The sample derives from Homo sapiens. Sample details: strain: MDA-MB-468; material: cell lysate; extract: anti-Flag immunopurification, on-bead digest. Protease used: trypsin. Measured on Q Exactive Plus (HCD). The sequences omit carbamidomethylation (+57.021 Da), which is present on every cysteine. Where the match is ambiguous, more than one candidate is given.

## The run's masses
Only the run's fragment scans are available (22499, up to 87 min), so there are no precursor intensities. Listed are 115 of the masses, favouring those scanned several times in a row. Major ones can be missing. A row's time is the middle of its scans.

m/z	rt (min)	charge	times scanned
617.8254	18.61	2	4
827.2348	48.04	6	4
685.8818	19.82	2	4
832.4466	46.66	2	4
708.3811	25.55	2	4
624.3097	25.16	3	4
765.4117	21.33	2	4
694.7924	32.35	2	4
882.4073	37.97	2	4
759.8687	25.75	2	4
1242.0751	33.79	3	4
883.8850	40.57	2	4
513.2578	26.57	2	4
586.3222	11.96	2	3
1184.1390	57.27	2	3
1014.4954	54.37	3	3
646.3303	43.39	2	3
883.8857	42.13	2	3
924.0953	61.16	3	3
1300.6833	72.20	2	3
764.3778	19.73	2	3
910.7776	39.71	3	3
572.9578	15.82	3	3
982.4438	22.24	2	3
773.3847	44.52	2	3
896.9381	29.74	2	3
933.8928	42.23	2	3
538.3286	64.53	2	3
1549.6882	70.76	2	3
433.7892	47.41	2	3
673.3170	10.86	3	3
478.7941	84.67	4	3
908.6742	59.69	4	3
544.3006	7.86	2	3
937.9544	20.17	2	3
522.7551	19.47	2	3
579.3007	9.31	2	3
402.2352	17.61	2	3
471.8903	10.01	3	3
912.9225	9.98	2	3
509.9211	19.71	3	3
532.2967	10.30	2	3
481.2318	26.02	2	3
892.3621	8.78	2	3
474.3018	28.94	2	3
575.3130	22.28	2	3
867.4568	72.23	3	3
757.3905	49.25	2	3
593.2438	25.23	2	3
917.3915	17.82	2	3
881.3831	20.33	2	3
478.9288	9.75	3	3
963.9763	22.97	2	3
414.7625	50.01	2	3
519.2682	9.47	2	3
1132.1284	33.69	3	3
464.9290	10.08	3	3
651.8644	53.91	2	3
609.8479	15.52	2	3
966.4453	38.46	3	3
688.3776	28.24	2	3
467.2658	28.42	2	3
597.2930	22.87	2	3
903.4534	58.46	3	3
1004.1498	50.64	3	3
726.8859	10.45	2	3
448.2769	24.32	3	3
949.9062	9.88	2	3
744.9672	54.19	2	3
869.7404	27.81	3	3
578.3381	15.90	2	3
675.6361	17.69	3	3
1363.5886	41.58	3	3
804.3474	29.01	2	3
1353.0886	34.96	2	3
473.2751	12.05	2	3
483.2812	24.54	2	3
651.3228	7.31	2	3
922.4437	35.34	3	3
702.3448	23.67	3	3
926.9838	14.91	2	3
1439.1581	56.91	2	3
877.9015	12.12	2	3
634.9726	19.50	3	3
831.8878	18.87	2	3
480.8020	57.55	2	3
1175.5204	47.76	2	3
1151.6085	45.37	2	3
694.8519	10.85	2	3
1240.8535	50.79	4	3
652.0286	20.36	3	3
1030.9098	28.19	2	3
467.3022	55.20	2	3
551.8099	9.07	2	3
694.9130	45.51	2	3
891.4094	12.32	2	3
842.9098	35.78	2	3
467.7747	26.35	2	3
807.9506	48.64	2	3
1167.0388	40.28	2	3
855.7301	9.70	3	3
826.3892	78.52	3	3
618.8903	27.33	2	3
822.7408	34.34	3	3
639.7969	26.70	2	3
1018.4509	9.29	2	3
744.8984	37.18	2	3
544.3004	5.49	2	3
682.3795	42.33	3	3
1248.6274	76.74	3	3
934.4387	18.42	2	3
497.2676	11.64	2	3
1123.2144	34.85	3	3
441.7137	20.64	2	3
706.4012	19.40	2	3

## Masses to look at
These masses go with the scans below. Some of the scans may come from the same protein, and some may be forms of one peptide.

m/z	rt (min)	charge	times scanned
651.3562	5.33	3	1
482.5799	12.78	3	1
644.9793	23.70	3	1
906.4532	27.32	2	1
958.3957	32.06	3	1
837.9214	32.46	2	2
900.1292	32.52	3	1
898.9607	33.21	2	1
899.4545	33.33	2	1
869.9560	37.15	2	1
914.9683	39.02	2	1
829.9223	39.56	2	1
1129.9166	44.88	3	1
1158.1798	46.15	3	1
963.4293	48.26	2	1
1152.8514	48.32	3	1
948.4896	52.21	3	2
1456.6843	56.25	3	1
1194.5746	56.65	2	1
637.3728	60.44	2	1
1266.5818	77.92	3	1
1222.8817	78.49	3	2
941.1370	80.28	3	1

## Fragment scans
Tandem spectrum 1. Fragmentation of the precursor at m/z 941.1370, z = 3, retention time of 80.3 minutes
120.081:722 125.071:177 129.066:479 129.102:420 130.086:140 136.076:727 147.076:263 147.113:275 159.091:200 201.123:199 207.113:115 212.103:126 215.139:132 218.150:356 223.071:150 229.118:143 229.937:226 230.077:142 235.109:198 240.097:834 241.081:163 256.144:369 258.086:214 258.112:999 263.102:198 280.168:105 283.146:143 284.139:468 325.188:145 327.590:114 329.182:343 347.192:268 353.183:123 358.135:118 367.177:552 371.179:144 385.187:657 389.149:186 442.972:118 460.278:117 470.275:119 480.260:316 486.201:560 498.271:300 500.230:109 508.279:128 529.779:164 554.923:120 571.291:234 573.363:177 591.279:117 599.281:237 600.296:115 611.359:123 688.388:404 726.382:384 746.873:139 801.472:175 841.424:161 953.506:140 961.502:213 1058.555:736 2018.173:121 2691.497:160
Match: EQIPWTLIDFYDNQPCIDLIEAK 90%
Protein: Unconventional myosin-Vb (MYO5B, Q9ULV0)
Matched peaks:
258.11	b2
240.10	b2-H2O
1058.56	y9
136.08	Imm-Y
120.08	Imm-F
385.19	internal-PWT
486.20	internal-PCID
367.18	internal-PWT-H2O
284.14	internal-PW
129.10	y1-H2O
688.39	y6
726.38	internal-PWTLID
256.14	internal-PW-CO
218.15	y2
329.18	y3-H2O
498.27	internal-IPWT
147.11	y1
347.19	y3
599.28	internal-PCIDL
961.50	y8
159.09	Imm-W
201.12	y2-NH3
235.11	internal-DF-CO
263.10	internal-DF
389.15	internal-CID
573.36	y5
801.47	y7
529.78	y9++
241.08	b2-NH3
229.12	internal-ID
230.08	internal-DN
130.09	y1-NH3
215.14	internal-TL
353.18	b3-H2O
611.36	internal-PWTLI
358.14	internal-DNQ
460.28	y4

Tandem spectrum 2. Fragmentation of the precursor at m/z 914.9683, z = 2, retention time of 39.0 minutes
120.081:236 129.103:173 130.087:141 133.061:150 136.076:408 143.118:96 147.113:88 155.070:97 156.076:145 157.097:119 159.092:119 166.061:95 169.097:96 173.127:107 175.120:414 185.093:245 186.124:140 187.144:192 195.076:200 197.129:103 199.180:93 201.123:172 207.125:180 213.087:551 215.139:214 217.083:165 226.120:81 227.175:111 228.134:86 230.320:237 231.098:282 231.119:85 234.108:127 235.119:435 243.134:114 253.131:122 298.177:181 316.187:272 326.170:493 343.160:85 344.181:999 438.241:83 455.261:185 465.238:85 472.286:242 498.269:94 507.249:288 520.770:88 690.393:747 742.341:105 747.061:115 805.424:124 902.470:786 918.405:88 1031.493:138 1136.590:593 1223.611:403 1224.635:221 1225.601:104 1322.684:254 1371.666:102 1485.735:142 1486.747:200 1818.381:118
Match: [Acetyl]-STLYVSPHPDAFPSLR 99%
Protein: Valine--tRNA ligase (VARS1, P26640)
Matched peaks:
344.18	b3
902.47	y8
690.39	y6
1136.59	y10
213.09	b2-H2O
326.17	b3-H2O
235.12	internal-PH
175.12	y1
136.08	Imm-Y
1223.61	y11
507.25	b4
231.10	b2
316.19	a3
1322.68	y12
185.09	internal-SP
472.29	y4
120.08	Imm-F
215.14	internal-TL
1486.75	y13 isotope
187.14	internal-TL-CO
455.26	y4-NH3
298.18	internal-PSL
207.13	internal-PH-CO
201.12	internal-SL
1485.74	y13
805.42	y7
157.10	internal-SP-CO
173.13	internal-SL-CO
197.13	internal-TL-H2O

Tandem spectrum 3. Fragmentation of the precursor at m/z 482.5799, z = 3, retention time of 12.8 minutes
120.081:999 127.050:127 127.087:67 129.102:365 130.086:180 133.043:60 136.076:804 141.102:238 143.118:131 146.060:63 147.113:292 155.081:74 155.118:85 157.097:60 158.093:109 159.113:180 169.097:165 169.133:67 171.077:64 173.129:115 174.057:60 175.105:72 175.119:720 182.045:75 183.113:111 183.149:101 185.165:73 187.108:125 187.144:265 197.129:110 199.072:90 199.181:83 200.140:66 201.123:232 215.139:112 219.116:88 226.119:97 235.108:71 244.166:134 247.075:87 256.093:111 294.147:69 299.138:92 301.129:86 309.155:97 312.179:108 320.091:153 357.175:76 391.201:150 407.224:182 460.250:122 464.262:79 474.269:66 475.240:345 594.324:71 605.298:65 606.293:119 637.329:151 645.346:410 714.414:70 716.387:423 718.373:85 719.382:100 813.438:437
Match: GDM[Oxidation]VTLPAGIYHR 99%
Protein: Acireductone dioxygenase (ADI1, Q9BV57)
Matched peaks:
136.08	Imm-Y
175.12	y1
813.44	y7
716.39	y6
645.35	y5
475.24	y3
407.22	y7++
320.09	b3
256.09	b3-CH4SO
158.09	y1-NH3
312.18	y2
226.12	internal-PAG

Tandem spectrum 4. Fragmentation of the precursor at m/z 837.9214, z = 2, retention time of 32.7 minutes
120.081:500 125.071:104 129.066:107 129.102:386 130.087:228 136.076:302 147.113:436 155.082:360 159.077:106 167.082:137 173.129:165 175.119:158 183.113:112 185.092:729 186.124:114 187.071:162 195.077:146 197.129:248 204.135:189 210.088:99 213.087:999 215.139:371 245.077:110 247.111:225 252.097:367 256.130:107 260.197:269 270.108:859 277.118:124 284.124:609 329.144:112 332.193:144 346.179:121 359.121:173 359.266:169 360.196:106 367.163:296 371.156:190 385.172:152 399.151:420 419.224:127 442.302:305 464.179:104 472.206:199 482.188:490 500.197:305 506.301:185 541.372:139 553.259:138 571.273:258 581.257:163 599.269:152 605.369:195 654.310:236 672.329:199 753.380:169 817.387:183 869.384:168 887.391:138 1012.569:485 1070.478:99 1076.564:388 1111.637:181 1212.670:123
Match: DPGETVGGDEIVM[Oxidation]VIK 99%
Protein: Caspase-14 (CASP14, P31944), a common contaminant
Matched peaks:
213.09	b2
270.11	b3
185.09	a2
284.12	internal-PGE
482.19	b5-H2O
1012.57	y10-CH4SO
147.11	y1
399.15	b4
1076.56	y10
129.10	y1-H2O
252.10	b3-H2O
155.08	internal-PG
442.30	y4-CH4SO
500.20	b5
260.20	y2
571.27	a6
130.09	y1-NH3
247.11	internal-VM[Oxidation]
472.21	a5
605.37	y5
371.16	a4
506.30	y4
1111.64	y11-CH4SO
359.12	internal-GGDE
359.27	y3
581.26	b6-H2O
187.07	internal-GE
599.27	b6
385.17	internal-PGET
195.08	b2-H2O
541.37	y5-CH4SO
346.18	internal-VM[Oxidation]V
329.14	internal-VGGD
245.08	internal-DE
159.08	internal-GE-CO
360.20	internal-IVM[Oxidation]

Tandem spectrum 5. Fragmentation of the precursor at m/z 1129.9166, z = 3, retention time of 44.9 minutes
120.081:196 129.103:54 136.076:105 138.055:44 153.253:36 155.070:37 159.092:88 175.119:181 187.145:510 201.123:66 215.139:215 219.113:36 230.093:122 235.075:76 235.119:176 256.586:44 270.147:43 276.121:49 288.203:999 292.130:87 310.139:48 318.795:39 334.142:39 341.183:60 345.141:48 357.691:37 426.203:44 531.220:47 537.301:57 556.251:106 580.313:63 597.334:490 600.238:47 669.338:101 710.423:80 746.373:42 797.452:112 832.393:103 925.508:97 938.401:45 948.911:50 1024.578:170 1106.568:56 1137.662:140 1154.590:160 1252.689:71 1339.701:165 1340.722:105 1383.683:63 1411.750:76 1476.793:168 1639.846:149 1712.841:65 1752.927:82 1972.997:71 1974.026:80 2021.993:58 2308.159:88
Match: TLSGFSSTSVLPHTGYIYHSDIVQSLPPDLR 99%
Protein: U4/U6 small nuclear ribonucleoprotein Prp31 (PRPF31, Q8WWY3)
Matched peaks:
288.20	y2
187.15	a2
597.33	y5
215.14	b2
120.08	Imm-F
175.12	y1
235.12	internal-PH
1024.58	y9
1476.79	y13
1154.59	y20++
1639.85	y14
1137.66	y10
797.45	y7
556.25	internal-PHTGY
136.08	Imm-Y
669.34	internal-PHTGYI
925.51	y8
2308.16	y20
292.13	internal-SGF
1752.93	y15
710.42	y6
1973.00	y17
1252.69	y11
201.12	internal-LS
580.31	y5-NH3
341.18	b4-H2O
276.12	internal-SST
310.14	internal-PPD

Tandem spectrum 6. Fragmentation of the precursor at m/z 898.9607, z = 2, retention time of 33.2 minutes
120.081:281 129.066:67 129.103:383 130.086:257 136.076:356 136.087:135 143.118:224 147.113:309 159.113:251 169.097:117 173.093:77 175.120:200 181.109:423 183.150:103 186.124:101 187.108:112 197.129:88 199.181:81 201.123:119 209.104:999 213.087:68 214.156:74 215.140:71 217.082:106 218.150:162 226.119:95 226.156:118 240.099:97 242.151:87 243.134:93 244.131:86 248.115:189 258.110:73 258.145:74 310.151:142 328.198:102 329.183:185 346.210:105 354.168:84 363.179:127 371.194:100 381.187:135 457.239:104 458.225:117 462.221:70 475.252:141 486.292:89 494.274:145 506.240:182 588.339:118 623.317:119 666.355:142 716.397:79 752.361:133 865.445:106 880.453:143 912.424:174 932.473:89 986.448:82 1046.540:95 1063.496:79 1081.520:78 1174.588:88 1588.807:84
Match: HATALEELSEQLEQAK 99%
Protein: Myosin-10 (MYH10, P35580)
Matched peaks:
209.10	b2
181.11	a2
129.10	y1-H2O
147.11	y1
130.09	y1-NH3
329.18	y3-NH3
218.15	y2
494.27	b5
310.15	b3
475.25	y4
381.19	b4
752.36	b7
363.18	b4-H2O
623.32	b6
201.12	y2-NH3
588.34	y5
458.23	y4-NH3
865.45	b8
217.08	internal-SE
346.21	y3
457.24	y4-H2O
328.20	y3-H2O
371.19	internal-EQL
240.10	internal-EQ-H2O
226.12	internal-ATA-H2O
243.13	internal-LE
932.47	y8
1174.59	y10
242.15	internal-QL
244.13	internal-ATA
1588.81	y14
1063.50	b10-H2O
716.40	y6
1081.52	b10
173.09	internal-AT
214.16	internal-QL-CO
258.11	internal-EQ
215.14	internal-LE-CO

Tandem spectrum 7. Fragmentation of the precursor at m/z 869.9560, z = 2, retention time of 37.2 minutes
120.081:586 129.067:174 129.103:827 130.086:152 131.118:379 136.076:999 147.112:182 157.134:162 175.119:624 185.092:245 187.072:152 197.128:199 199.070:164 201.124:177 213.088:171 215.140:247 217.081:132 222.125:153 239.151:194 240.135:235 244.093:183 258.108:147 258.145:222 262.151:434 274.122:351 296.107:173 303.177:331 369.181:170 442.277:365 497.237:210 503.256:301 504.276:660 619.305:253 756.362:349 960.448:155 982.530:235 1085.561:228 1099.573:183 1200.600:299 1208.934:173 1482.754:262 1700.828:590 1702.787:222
Match: KQELEEILHDLESR 99%
Protein: Myosin-10 (MYH10, P35580)
Matched peaks:
504.28	y4
175.12	y1
262.15	y2
756.36	y6
1482.75	y12
619.31	y5
240.14	b2-NH3
982.53	y8
239.15	b2-H2O
369.18	b3-NH3

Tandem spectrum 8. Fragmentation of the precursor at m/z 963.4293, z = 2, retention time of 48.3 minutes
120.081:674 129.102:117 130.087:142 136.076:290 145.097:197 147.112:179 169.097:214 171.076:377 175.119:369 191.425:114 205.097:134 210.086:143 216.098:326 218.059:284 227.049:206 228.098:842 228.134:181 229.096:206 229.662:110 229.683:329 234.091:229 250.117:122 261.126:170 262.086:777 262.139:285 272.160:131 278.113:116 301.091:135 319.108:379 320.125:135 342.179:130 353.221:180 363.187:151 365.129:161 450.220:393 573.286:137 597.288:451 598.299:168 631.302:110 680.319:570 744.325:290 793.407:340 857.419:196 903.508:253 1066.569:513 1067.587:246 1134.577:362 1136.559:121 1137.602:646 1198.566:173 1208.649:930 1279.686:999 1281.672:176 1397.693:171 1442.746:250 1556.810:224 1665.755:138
Match: TCGFDFGGNIIM[Oxidation]FSTDK 99%
Protein: Eukaryotic translation initiation factor 3 subunit I (EIF3I, Q13347)
Matched peaks:
262.09	b2
120.08	Imm-F
597.29	y5
450.22	y4
319.11	b3
1134.58	y11-CH4SO
793.41	y7-CH4SO
744.33	y6
262.14	y2
234.09	a2
857.42	y7
147.11	y1
1198.57	y11
365.13	internal-CGF
363.19	y3
130.09	y1-NH3
320.13	internal-GFD
342.18	internal-GGNI
129.10	y1-H2O
Another precursor seems to contribute: VGLTNYAAAYCTGLLLAR (2+), giving y1 175.12, y8 903.51, y9 1066.57, y10 1137.60, y11 1208.65, y12 1279.69, y13 1442.75

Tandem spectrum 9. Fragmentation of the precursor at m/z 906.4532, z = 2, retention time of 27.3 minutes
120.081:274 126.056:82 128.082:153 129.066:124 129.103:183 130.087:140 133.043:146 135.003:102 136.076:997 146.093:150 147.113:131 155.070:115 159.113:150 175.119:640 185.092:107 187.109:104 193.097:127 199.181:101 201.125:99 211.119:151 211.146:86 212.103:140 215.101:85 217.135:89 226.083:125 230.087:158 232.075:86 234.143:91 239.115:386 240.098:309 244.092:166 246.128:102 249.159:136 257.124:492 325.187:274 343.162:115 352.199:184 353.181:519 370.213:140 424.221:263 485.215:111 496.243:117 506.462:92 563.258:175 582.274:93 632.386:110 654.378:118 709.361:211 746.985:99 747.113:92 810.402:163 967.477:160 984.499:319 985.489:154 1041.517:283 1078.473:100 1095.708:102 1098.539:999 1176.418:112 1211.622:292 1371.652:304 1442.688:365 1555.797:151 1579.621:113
Match: QQIACIGGPPNICLDR 99%
Protein: Signal transducer and activator of transcription 3 (STAT3, P40763)
Matched peaks:
1098.54	y10
175.12	y1
353.18	b3-NH3
257.12	b2
239.12	b2-H2O
1442.69	y13
984.50	y8
240.10	b2-NH3
1371.65	y12
1211.62	y11
1041.52	y9
325.19	internal-PNI
424.22	b4-NH3
352.20	b3-H2O
563.26	y4
967.48	y8-NH3
133.04	Imm-C(cam)
212.10	internal-PN
370.21	b3
485.22	internal-PNIC
582.27	internal-PPNIC
232.08	internal-AC

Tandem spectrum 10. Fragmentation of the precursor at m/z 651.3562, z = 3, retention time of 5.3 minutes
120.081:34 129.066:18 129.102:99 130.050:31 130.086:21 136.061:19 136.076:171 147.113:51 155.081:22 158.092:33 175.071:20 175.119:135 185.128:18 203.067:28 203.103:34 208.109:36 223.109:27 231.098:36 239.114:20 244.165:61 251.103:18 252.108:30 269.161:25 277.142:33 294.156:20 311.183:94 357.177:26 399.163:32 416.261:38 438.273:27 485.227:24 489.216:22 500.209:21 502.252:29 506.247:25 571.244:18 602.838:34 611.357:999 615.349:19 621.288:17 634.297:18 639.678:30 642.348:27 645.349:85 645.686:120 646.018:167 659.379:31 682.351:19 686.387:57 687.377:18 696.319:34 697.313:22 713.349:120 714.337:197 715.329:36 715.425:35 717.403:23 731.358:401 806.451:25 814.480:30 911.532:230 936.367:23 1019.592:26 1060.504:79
Match: QPHRPDPGRPVGLEQLR 90%
Protein: Acireductone dioxygenase (ADI1, Q9BV57)
Matched peaks:
611.36	y11++
731.36	b6
911.53	y8
714.34	b6-NH3
646.02	precursor-NH3+++ isotope
175.12	y1
645.69	precursor-NH3+++
713.35	b6-H2O
311.18	internal-PGR
645.35	precursor-H2O+++
416.26	y3
208.11	b2-H2O
158.09	y1-NH3
814.48	y7
502.25	b4-NH3
357.18	b6-H2O++
506.25	internal-HRPD
717.40	y13++
155.08	internal-PG

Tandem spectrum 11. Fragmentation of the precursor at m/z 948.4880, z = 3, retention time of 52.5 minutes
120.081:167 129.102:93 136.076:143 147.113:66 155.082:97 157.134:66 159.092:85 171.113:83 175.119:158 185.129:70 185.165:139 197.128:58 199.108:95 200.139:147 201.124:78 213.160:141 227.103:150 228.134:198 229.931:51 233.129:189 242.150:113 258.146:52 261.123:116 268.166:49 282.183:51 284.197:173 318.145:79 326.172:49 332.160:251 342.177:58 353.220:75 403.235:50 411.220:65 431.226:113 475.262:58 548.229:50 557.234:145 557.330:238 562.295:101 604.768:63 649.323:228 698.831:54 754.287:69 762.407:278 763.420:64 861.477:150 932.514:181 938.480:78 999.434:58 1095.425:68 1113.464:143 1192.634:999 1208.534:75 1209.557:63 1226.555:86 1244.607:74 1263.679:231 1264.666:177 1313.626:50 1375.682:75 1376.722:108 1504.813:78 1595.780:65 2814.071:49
Match: NLNPHSTM[Oxidation]DSILGALAPYAVLSSSNVR 99%
Protein: RNA-binding protein 10 (RBM10, P98175)
Matched peaks:
1192.63	y11
762.41	y7
332.16	b6++
1263.68	y12
649.32	y6
228.13	b2
233.13	internal-PY-CO
932.51	y9
284.20	internal-ILG
175.12	y1
861.48	y8
200.14	a2
557.23	b10++
136.08	Imm-Y
1113.46	b10
213.16	internal-VL
185.17	internal-VL-CO
261.12	internal-PY
242.15	internal-LGA
431.23	internal-PYAV
562.30	y5
1226.56	b11
171.11	internal-LG
1504.81	y15
201.12	internal-SI
353.22	internal-ALAP
1208.53	b11-H2O
185.13	internal-AL
157.13	internal-AL-CO
604.77	b11-H2O++
475.26	y4
342.18	b3
698.83	b13++
282.18	internal-LAP
548.23	b10-H2O++

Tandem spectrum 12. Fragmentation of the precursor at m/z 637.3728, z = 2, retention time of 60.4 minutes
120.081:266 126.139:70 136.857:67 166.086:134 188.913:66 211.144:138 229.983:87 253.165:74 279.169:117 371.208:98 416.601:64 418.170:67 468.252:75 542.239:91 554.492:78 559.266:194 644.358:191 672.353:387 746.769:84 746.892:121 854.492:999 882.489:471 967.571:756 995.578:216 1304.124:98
Match: LRECLPLIIF 99%
Protein: Small ribosomal subunit protein eS4, X isoform (RPS4X, P62701)
Matched peaks:
854.49	a7
967.57	a8
882.49	b7
672.35	b5
120.08	Imm-F
995.58	b8
559.27	b4
644.36	a5
166.09	y1
279.17	y2
542.24	b4-NH3
253.17	b2-NH3

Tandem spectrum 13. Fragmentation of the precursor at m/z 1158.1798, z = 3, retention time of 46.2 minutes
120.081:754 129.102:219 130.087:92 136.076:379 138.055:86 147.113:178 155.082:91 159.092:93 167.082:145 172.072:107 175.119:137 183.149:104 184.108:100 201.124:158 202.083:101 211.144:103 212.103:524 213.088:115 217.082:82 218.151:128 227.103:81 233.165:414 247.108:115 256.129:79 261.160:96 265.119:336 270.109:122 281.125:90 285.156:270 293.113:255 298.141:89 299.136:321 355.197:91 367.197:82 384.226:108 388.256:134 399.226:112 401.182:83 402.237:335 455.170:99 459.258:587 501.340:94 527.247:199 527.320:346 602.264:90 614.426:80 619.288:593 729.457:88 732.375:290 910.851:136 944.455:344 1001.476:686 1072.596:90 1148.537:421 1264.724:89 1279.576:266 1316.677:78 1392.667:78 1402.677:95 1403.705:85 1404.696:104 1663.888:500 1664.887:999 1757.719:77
Match: LFPNSLDQTDM[Oxidation]HGDSEYNIMFGPDICGPGTK 90%
Protein: Calreticulin (CALR, P27797)
Matched peaks:
120.08	Imm-F
1001.48	y10
619.29	y6
459.26	y5
212.10	internal-PN
1148.54	y11
233.17	a2
136.08	Imm-Y
944.46	y9
265.12	internal-EY-CO
402.24	y4
299.14	internal-PNS
732.38	y7
1279.58	y12
293.11	internal-EY
129.10	y1-H2O
527.25	internal-PNSLD
147.11	y1
201.12	internal-SL
270.11	internal-GPD
213.09	internal-PD
384.23	y4-H2O
202.08	internal-NS
184.11	internal-PN-CO
261.16	b2
130.09	y1-NH3
155.08	internal-GP
602.26	y6-NH3
281.13	internal-PNS-H2O
217.08	internal-TD
256.13	internal-PGT
1392.67	y13

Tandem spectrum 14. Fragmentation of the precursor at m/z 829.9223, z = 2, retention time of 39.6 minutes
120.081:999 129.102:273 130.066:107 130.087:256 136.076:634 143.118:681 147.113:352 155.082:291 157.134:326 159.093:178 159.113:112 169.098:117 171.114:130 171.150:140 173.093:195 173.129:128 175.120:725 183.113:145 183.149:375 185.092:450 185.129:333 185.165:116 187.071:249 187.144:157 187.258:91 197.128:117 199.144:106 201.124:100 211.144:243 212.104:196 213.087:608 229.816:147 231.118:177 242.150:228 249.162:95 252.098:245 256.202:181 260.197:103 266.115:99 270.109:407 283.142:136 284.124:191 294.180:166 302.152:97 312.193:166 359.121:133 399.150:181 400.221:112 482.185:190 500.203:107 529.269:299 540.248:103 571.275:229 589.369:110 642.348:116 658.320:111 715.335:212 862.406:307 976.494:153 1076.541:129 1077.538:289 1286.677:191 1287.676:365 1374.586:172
Against scan 4, the neutral mass is about 16.00 Da lighter. Recurring here: scan 4's b2, b3, b4, b5, y1 and y2. Shifted by that mass: scan 4's y5 to 589.37.
Match: DPGETVGGDEIVMVIK 90%
Protein: Caspase-14 (CASP14, P31944), a common contaminant
Matched peaks:
213.09	b2
185.09	a2
270.11	b3
147.11	y1
129.10	y1-H2O
130.09	y1-NH3
252.10	b3-H2O
284.12	internal-PGE
482.19	b5-H2O
399.15	b4
359.12	internal-GGDE
589.37	y5
500.20	b5
260.20	y2
266.12	internal-PGE-H2O

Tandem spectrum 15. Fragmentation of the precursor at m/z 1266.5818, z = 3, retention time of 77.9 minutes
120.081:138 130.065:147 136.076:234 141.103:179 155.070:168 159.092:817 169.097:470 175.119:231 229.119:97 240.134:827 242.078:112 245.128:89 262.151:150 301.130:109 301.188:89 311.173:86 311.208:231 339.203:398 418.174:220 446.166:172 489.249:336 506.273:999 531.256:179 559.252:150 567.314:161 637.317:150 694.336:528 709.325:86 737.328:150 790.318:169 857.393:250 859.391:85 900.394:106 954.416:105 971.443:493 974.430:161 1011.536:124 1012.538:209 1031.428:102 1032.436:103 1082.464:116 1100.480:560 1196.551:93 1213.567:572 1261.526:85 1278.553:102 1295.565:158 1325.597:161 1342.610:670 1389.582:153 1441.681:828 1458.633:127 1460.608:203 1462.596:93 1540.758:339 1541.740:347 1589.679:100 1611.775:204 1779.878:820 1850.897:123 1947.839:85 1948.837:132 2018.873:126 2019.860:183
Match: GSDWLGDQDAIHYMTEQAPAAVVELENYGMPFSR 99%
Protein: Succinate dehydrogenase [ubiquinone] flavoprotein subunit, mitochondrial (SDHA, P31040)
Matched peaks:
506.27	y4
1441.68	y12
240.13	internal-APA
1779.88	y16
159.09	Imm-W
1342.61	y11
1213.57	y10
1100.48	y9
694.34	y6
971.44	y8
169.10	internal-AP
339.20	internal-PAAV
1540.76	y13
489.25	y4-NH3
857.39	y7
136.08	Imm-Y
175.12	y1
418.17	a4
1611.78	y14
2019.86	b18 isotope
531.26	a5
141.10	internal-AP-CO
446.17	b4
1325.60	y11-NH3
567.31	internal-PAAVVE
1295.57	b12
262.15	y2
637.32	y5
559.25	b5
120.08	Imm-F
1948.84	b17 isotope
1458.63	b13
2018.87	b18
1850.90	y17
1082.46	y9-H2O
242.08	b3-H2O
301.13	internal-HY
954.42	y8-NH3
1278.55	b12-NH3
1589.68	b14
229.12	internal-VE
1196.55	y10-NH3
245.13	y2-NH3
311.17	internal-APAA
1947.84	b17

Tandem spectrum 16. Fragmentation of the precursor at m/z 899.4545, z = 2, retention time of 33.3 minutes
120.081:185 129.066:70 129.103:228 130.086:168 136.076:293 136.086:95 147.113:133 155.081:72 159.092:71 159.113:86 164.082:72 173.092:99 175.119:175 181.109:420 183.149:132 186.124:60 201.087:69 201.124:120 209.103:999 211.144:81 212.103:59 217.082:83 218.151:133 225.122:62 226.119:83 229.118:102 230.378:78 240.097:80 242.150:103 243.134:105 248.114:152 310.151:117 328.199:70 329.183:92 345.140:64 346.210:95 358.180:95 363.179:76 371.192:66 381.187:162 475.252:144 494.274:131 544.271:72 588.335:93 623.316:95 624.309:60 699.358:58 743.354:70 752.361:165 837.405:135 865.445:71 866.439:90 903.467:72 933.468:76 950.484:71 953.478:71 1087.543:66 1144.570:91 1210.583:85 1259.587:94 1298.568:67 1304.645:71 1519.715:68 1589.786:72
Compared with scan 6, the neutral mass is about 0.99 Da heavier. Shared peaks include that scan's b6, b7, b8, y1, y2, y3, y4 and y5. Shifted by that mass: that scan's y8 to 933.47, y14 to 1589.79.
Match: HATALEELSEQ[Deamidated]LEQAK 85% or HATALEELSEQLEQAK via the M+1 peak 10%
A deamidated peptide is hard to tell from a heavier isotope of the unmodified one.
Protein: Myosin-10 (MYH10, P35580)
Matched peaks, taking the likeliest candidate:
209.10	b2
181.11	a2
129.10	y1-H2O
130.09	y1-NH3
752.36	b7
381.19	b4
475.25	y4
218.15	y2
147.11	y1
494.27	b5
201.12	y2-NH3
310.15	b3
243.13	internal-LE
173.09	internal-AT
623.32	b6
346.21	y3
588.34	y5
329.18	y3-NH3
1210.58	b11
217.08	internal-SE
363.18	b4-H2O
933.47	y8
155.08	internal-AT-H2O
1589.79	y14
1304.65	y11
865.45	b8
328.20	y3-H2O
371.19	internal-LEQ
225.12	internal-LE-H2O
699.36	y6-H2O

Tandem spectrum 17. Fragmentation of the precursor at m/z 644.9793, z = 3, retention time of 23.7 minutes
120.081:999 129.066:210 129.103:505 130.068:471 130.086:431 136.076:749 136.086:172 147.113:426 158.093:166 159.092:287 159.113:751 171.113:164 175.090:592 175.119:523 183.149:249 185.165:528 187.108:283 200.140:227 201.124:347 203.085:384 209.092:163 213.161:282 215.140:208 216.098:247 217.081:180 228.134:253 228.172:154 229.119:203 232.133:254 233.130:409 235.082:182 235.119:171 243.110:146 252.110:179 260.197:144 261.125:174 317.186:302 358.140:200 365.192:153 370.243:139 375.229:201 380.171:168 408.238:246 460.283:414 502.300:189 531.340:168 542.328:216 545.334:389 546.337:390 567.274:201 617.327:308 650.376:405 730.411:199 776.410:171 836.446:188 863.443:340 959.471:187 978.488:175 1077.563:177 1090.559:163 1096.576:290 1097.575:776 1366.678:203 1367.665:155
Match: MALNHPYFNDLDNQIK 99%
Protein: Cyclin-dependent kinase 1 (CDK1, P06493)
Matched peaks:
120.08	Imm-F
136.08	Imm-Y
175.09	a2
129.10	y1-H2O
130.09	y1-NH3
147.11	y1
203.09	b2
617.33	y5
1366.68	y11
567.27	b5
358.14	internal-DNQ
730.41	y6
502.30	y4
365.19	internal-LNH
260.20	y2
370.24	y3-H2O

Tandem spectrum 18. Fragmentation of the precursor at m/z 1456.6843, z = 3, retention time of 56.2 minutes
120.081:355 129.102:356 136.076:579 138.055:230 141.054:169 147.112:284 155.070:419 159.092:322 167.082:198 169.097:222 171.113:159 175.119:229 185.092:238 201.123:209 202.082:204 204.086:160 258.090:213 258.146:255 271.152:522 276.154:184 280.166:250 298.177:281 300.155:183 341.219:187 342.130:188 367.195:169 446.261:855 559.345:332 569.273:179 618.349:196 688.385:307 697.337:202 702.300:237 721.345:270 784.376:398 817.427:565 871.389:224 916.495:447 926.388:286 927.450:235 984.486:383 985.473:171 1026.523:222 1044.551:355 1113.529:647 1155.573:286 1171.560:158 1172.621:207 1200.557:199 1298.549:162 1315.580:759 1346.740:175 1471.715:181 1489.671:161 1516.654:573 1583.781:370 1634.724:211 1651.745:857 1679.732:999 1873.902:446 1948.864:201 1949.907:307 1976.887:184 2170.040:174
Match: RNPSNQSSLESDSNYPSISTSEIGDTEDALQQVEEIGLEK via the M+1 peak 99%
Protein: Unconventional myosin-Vb (MYO5B, Q9ULV0)
Matched peaks:
1679.73	b15
446.26	y4
1315.58	b12
1113.53	b10
136.08	Imm-Y
1516.65	b14
817.43	y7
271.15	b2
916.50	y8
1873.90	y17
784.38	b7
984.49	b9
1583.78	y14-NH3
129.10	y1-H2O
1044.55	y9
559.35	y5
688.39	y6
1155.57	y10-NH3
147.11	y1
298.18	internal-PSI
258.15	y2-H2O
280.17	internal-PSI-H2O
185.09	internal-PS
871.39	b8
201.12	internal-SL
1172.62	y10
202.08	internal-SN
697.34	b6
1200.56	b11
167.08	internal-PS-H2O
1976.89	b18
276.15	y2
300.16	internal-EIG
569.27	b5
985.47	y18-NH3++
1298.55	b12-NH3
171.11	internal-IG

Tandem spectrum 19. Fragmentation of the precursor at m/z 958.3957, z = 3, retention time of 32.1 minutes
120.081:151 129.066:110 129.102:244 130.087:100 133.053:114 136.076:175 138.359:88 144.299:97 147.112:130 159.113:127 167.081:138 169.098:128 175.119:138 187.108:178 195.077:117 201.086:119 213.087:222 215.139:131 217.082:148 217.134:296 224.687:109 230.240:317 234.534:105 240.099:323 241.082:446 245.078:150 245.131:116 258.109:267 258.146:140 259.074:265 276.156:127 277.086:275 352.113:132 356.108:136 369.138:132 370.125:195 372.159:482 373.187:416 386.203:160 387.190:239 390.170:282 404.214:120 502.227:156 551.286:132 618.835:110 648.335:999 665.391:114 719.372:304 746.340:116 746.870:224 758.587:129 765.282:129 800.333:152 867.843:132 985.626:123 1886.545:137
Match: EM[Oxidation]LMEDVGSEEEQEEEDEAPFQEK 90%
Protein: Nuclear ubiquitous casein and cyclin-dependent kinase substrate 1 (NUCKS1, Q9H1E3)
Matched peaks:
648.34	y5
372.16	b3-H2O
373.19	internal-PFQ
719.37	y6
390.17	b3
277.09	b2
259.07	b2-H2O
129.10	y1-H2O
387.19	y3-NH3
213.09	b2-CH4SO
386.20	y3-H2O
502.23	internal-PFQE
120.08	Imm-F
258.15	y2-H2O
551.29	y4
147.11	y1
765.28	b6
276.16	y2
404.21	y3
130.09	y1-NH3

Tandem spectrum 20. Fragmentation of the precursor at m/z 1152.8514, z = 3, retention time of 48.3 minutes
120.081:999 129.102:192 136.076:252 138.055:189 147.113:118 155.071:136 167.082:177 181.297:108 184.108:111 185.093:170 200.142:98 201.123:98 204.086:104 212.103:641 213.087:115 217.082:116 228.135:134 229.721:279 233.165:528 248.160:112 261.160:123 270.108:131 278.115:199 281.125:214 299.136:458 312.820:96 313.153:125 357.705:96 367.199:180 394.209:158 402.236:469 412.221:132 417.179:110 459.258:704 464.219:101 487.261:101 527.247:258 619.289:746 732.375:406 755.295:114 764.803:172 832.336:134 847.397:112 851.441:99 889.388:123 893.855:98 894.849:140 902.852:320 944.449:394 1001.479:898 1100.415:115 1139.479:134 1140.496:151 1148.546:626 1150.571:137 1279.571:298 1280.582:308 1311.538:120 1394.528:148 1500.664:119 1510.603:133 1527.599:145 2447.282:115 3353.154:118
Relative to scan 13, this peptide measures about 15.99 Da lighter. The peaks in common include scan 13's y4, y5, y6, y7, y9, y10, y11 and y12.
Match: LFPNSLDQTDMHGDSEYNIMFGPDICGPGTK 90%
Protein: Calreticulin (CALR, P27797)
Matched peaks:
120.08	Imm-F
1001.48	y10
619.29	y6
459.26	y5
212.10	internal-PN
1148.55	y11
233.17	a2
402.24	y4
299.14	internal-PNS
732.38	y7
944.45	y9
1280.58	y12 isotope
1279.57	y12
527.25	internal-PNSLD
136.08	Imm-Y
281.13	internal-PNS-H2O
278.12	internal-YN
129.10	y1-H2O
185.09	internal-PD-CO
228.14	internal-NI
412.22	internal-PNSL
270.11	internal-GPD
313.15	internal-GPGT
261.16	b2
147.11	y1
217.08	internal-TD
213.09	internal-PD
847.40	y8
248.16	y2
184.11	internal-PN-CO
417.18	internal-FGPD
464.22	y9-NH3++
200.14	internal-NI-CO
201.12	internal-SL

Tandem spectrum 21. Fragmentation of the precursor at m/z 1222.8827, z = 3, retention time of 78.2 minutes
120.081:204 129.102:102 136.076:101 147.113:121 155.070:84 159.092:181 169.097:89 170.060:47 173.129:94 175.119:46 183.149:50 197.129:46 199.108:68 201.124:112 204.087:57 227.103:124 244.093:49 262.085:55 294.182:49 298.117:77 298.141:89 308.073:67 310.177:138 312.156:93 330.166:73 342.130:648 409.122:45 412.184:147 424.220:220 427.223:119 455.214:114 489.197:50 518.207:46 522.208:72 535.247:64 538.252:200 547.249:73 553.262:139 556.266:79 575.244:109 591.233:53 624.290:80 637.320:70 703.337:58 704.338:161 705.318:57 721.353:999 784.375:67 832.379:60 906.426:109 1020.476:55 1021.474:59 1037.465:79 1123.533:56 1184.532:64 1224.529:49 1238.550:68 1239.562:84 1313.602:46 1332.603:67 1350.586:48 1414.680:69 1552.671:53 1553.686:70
Match: VSLTCM[Oxidation]ITDFFPEDITVEWQW[Dioxidation]NGQPAENYK 40%
Matched peaks:
721.35	y6
342.13	internal-PED
424.22	y3
120.08	Imm-F
159.09	Imm-W
412.18	internal-PAEN
553.26	y4
310.18	y2
227.10	internal-PE
147.11	y1
455.21	internal-PEDI
201.12	internal-SL
575.24	internal-PAENY
906.43	y8
129.10	y1-H2O
136.08	Imm-Y
173.13	internal-SL-CO
312.16	internal-ITD-H2O
298.14	internal-PAE
169.10	b2-H2O
1239.56	y10 isotope
556.27	internal-PEDIT
1037.47	b9
330.17	internal-ITD
522.21	internal-LTCM[Oxidation]
1553.69	y25++
1238.55	y10
199.11	internal-PE-CO
308.07	internal-CM[Oxidation]
535.25	y4-H2O
1184.53	b10
832.38	y7-NH3
1021.47	y9 isotope
703.34	y6-H2O
1020.48	y9
262.09	internal-TC
1552.67	y12
489.20	internal-FPED
244.09	internal-EN
1313.60	b11-H2O
409.12	internal-TCM[Oxidation]

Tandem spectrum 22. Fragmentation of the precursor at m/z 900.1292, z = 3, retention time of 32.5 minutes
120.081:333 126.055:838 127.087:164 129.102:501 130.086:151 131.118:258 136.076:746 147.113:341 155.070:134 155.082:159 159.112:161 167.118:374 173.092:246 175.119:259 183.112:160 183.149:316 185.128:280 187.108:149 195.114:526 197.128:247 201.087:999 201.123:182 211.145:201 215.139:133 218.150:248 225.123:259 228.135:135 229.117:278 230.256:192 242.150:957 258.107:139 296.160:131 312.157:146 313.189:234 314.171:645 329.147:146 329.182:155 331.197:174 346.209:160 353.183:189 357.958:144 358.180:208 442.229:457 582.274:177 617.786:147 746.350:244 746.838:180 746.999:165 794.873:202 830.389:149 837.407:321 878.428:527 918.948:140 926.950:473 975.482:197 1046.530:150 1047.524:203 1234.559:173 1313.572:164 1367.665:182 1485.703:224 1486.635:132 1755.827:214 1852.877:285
Match: AELQLPPPPPPGHYGAW[Dioxidation]AAQELQAK 35%
Protein: Splicing factor 3B subunit 2 (SF3B2, Q13435), if the peptide is right
Matched peaks:
201.09	b2
136.08	Imm-Y
314.17	b3
878.43	y16++
129.10	y1-H2O
926.95	y17++
442.23	b4
147.11	y1
1852.88	y17
218.15	y2
173.09	a2
313.19	internal-LQA
1755.83	y16
975.48	y18++
201.12	y2-NH3
1367.67	y12
346.21	y3
329.18	y3-NH3
130.09	y1-NH3
329.15	internal-AQE
296.16	b3-H2O

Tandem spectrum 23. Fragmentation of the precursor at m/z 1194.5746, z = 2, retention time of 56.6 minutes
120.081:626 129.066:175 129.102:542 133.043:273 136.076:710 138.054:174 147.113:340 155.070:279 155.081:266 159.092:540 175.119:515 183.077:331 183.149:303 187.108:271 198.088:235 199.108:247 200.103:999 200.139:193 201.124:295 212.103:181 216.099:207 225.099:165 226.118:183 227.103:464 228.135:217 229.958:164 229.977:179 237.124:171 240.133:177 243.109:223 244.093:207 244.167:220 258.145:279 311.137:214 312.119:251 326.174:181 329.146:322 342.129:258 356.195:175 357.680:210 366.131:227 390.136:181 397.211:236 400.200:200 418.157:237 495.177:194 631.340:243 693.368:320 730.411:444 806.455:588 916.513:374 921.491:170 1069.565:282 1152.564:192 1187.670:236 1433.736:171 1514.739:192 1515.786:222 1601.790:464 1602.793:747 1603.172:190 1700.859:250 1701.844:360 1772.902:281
Match: AQSSQDAVSSMN[Deamidated]LFDLGGQYLR 75%
Protein: Poly(U)-binding-splicing factor PUF60 (PUF60, Q9UHX1), if the peptide is right
Matched peaks:
200.10	b2
1602.79	y14 isotope
136.08	Imm-Y
120.08	Imm-F
806.46	y7
175.12	y1
1601.79	y14
183.08	b2-NH3
693.37	y6
258.15	internal-AVS
1700.86	y15
418.16	internal-SSQD
243.11	internal-GGQ
228.14	internal-LGG
1514.74	y13
240.13	internal-AVS-H2O
356.20	internal-LGGQ
921.49	y8

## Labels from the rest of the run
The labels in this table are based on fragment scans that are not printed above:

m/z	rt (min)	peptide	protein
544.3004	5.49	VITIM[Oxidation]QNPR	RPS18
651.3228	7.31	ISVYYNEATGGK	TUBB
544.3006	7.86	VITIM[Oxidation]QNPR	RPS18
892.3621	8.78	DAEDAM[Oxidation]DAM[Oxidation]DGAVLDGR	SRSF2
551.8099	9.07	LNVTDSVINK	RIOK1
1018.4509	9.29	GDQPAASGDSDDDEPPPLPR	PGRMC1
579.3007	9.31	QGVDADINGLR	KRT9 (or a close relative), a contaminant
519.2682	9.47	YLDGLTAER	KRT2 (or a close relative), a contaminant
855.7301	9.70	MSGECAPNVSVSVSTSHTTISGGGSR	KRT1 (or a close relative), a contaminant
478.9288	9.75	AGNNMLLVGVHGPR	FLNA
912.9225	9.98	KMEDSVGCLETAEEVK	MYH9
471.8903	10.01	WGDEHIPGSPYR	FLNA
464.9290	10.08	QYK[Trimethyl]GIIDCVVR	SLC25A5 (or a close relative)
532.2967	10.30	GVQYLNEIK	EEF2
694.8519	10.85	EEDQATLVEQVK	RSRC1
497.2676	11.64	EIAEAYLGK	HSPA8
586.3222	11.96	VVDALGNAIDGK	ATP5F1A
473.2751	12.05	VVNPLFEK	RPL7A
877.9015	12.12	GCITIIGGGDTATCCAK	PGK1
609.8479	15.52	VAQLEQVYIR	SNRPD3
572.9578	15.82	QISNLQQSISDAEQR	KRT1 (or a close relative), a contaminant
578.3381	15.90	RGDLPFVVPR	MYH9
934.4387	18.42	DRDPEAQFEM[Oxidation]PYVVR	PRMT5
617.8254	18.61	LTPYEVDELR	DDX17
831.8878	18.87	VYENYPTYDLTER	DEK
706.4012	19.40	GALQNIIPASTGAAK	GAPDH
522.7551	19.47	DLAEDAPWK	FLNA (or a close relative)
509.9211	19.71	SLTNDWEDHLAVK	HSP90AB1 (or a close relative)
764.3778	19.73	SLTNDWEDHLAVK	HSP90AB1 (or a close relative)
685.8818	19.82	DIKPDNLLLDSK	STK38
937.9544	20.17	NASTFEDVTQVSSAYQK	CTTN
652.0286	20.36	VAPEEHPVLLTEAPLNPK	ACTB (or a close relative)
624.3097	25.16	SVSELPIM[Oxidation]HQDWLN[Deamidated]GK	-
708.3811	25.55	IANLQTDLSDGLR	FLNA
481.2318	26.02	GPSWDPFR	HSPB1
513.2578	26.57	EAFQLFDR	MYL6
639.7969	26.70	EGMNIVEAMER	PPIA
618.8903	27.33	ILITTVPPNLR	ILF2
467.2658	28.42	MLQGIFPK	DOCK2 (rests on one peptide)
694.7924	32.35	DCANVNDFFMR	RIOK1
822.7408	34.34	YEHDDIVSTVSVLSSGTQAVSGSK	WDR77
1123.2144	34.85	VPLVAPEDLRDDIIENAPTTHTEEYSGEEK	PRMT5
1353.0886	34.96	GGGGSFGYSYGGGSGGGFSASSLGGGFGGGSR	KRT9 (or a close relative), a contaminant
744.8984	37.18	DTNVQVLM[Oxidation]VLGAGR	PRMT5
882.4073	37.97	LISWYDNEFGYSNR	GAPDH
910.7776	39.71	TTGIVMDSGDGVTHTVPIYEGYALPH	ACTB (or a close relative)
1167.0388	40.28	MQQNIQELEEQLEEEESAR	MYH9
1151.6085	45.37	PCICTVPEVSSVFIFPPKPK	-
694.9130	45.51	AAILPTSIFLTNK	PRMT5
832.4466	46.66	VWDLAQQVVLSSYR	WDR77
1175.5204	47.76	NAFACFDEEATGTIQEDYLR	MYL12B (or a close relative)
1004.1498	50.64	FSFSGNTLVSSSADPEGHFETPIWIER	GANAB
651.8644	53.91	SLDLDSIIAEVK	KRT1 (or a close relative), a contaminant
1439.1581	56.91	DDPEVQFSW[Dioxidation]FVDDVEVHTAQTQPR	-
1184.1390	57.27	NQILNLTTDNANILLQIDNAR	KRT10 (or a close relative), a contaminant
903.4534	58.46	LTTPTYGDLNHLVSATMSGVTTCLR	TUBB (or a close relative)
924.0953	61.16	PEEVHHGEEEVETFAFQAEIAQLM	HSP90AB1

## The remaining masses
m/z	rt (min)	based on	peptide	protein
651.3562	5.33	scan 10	QPHRPDPGRPVGLEQLR	ADI1
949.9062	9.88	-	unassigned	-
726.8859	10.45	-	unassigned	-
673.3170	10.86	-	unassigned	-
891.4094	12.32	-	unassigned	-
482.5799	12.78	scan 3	GDM[Oxidation]VTLPAGIYHR	ADI1
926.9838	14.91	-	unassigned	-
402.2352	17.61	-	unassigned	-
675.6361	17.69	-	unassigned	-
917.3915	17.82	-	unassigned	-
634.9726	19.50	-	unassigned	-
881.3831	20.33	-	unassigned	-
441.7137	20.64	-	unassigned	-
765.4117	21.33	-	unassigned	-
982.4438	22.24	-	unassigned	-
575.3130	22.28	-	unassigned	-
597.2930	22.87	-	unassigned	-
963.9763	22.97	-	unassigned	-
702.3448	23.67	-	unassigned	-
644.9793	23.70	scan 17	MALNHPYFNDLDNQIK	CDK1
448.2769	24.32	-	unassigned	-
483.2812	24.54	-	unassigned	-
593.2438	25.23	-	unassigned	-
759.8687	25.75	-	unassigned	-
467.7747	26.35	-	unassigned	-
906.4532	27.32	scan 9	QQIACIGGPPNICLDR	STAT3
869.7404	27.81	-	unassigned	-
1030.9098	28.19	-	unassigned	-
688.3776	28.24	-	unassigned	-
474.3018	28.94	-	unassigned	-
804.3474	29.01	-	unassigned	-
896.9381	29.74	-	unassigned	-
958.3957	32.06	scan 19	EM[Oxidation]LMEDVGSEEEQEEEDEAPFQEK	NUCKS1
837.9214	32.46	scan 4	DPGETVGGDEIVM[Oxidation]VIK	CASP14, a contaminant
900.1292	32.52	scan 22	AELQLPPPPPPGHYGAW[Dioxidation]AAQELQAK (only a guess)	SF3B2, if the peptide is right
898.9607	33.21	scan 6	HATALEELSEQLEQAK	MYH10
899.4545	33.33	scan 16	HATALEELSEQ[Deamidated]LEQAK	MYH10
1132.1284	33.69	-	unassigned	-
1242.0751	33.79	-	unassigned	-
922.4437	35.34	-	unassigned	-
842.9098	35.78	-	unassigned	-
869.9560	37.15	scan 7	KQELEEILHDLESR	MYH10
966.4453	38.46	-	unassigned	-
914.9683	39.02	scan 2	[Acetyl]-STLYVSPHPDAFPSLR	VARS1
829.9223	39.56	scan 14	DPGETVGGDEIVMVIK	CASP14, a contaminant
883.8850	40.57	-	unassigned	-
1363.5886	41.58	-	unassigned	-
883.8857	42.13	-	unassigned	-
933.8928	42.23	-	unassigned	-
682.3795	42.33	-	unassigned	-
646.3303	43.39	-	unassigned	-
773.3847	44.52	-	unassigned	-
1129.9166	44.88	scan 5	TLSGFSSTSVLPHTGYIYHSDIVQSLPPDLR	PRPF31
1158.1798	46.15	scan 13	LFPNSLDQTDM[Oxidation]HGDSEYNIMFGPDICGPGTK	CALR
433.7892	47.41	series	likely a PEG-type polymer or detergent, one of a series 44.026 Da apart in neutral mass	-
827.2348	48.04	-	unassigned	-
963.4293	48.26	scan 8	TCGFDFGGNIIM[Oxidation]FSTDK	EIF3I
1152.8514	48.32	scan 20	LFPNSLDQTDMHGDSEYNIMFGPDICGPGTK	CALR
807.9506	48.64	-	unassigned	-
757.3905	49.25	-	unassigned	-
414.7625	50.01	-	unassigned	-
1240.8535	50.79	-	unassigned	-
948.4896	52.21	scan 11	NLNPHSTM[Oxidation]DSILGALAPYAVLSSSNVR	RBM10
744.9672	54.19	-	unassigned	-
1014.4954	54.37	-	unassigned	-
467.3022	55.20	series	likely a PEG-type polymer or detergent, one of a series 44.026 Da apart in neutral mass	-
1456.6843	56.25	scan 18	RNPSNQSSLESDSNYPSISTSEIGDTEDALQQVEEIGLEK via the M+1 peak	MYO5B
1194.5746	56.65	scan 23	AQSSQDAVSSMN[Deamidated]LFDLGGQYLR (uncertain)	PUF60, if the peptide is right
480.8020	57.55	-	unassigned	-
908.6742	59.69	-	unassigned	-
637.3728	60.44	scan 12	LRECLPLIIF	RPS4X
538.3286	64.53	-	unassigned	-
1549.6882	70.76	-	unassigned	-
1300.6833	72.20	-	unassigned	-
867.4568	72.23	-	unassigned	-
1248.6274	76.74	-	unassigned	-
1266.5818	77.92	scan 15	GSDWLGDQDAIHYMTEQAPAAVVELENYGMPFSR	SDHA
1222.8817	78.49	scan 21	VSLTCM[Oxidation]ITDFFPEDITVEWQW[Dioxidation]NGQPAENYK (only a guess)	-
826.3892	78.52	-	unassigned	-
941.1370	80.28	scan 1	EQIPWTLIDFYDNQPCIDLIEAK	MYO5B
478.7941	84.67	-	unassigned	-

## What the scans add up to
- Scans 1 and 18: 2 peptides of Unconventional myosin-Vb (MYO5B, Q9ULV0). These scans cover residues 481-503 and 1099-1138 of its 1848 residues.
- Scans 3 and 10: 2 peptides of Acireductone dioxygenase (ADI1, Q9BV57). These scans cover residues 16-32 and 122-134 of its 179 residues.
- Scans 6, 7 and 16: 2 peptides of Myosin-10 (MYH10, P35580). These scans cover residues 917-930 and 1201-1216 of its 1976 residues.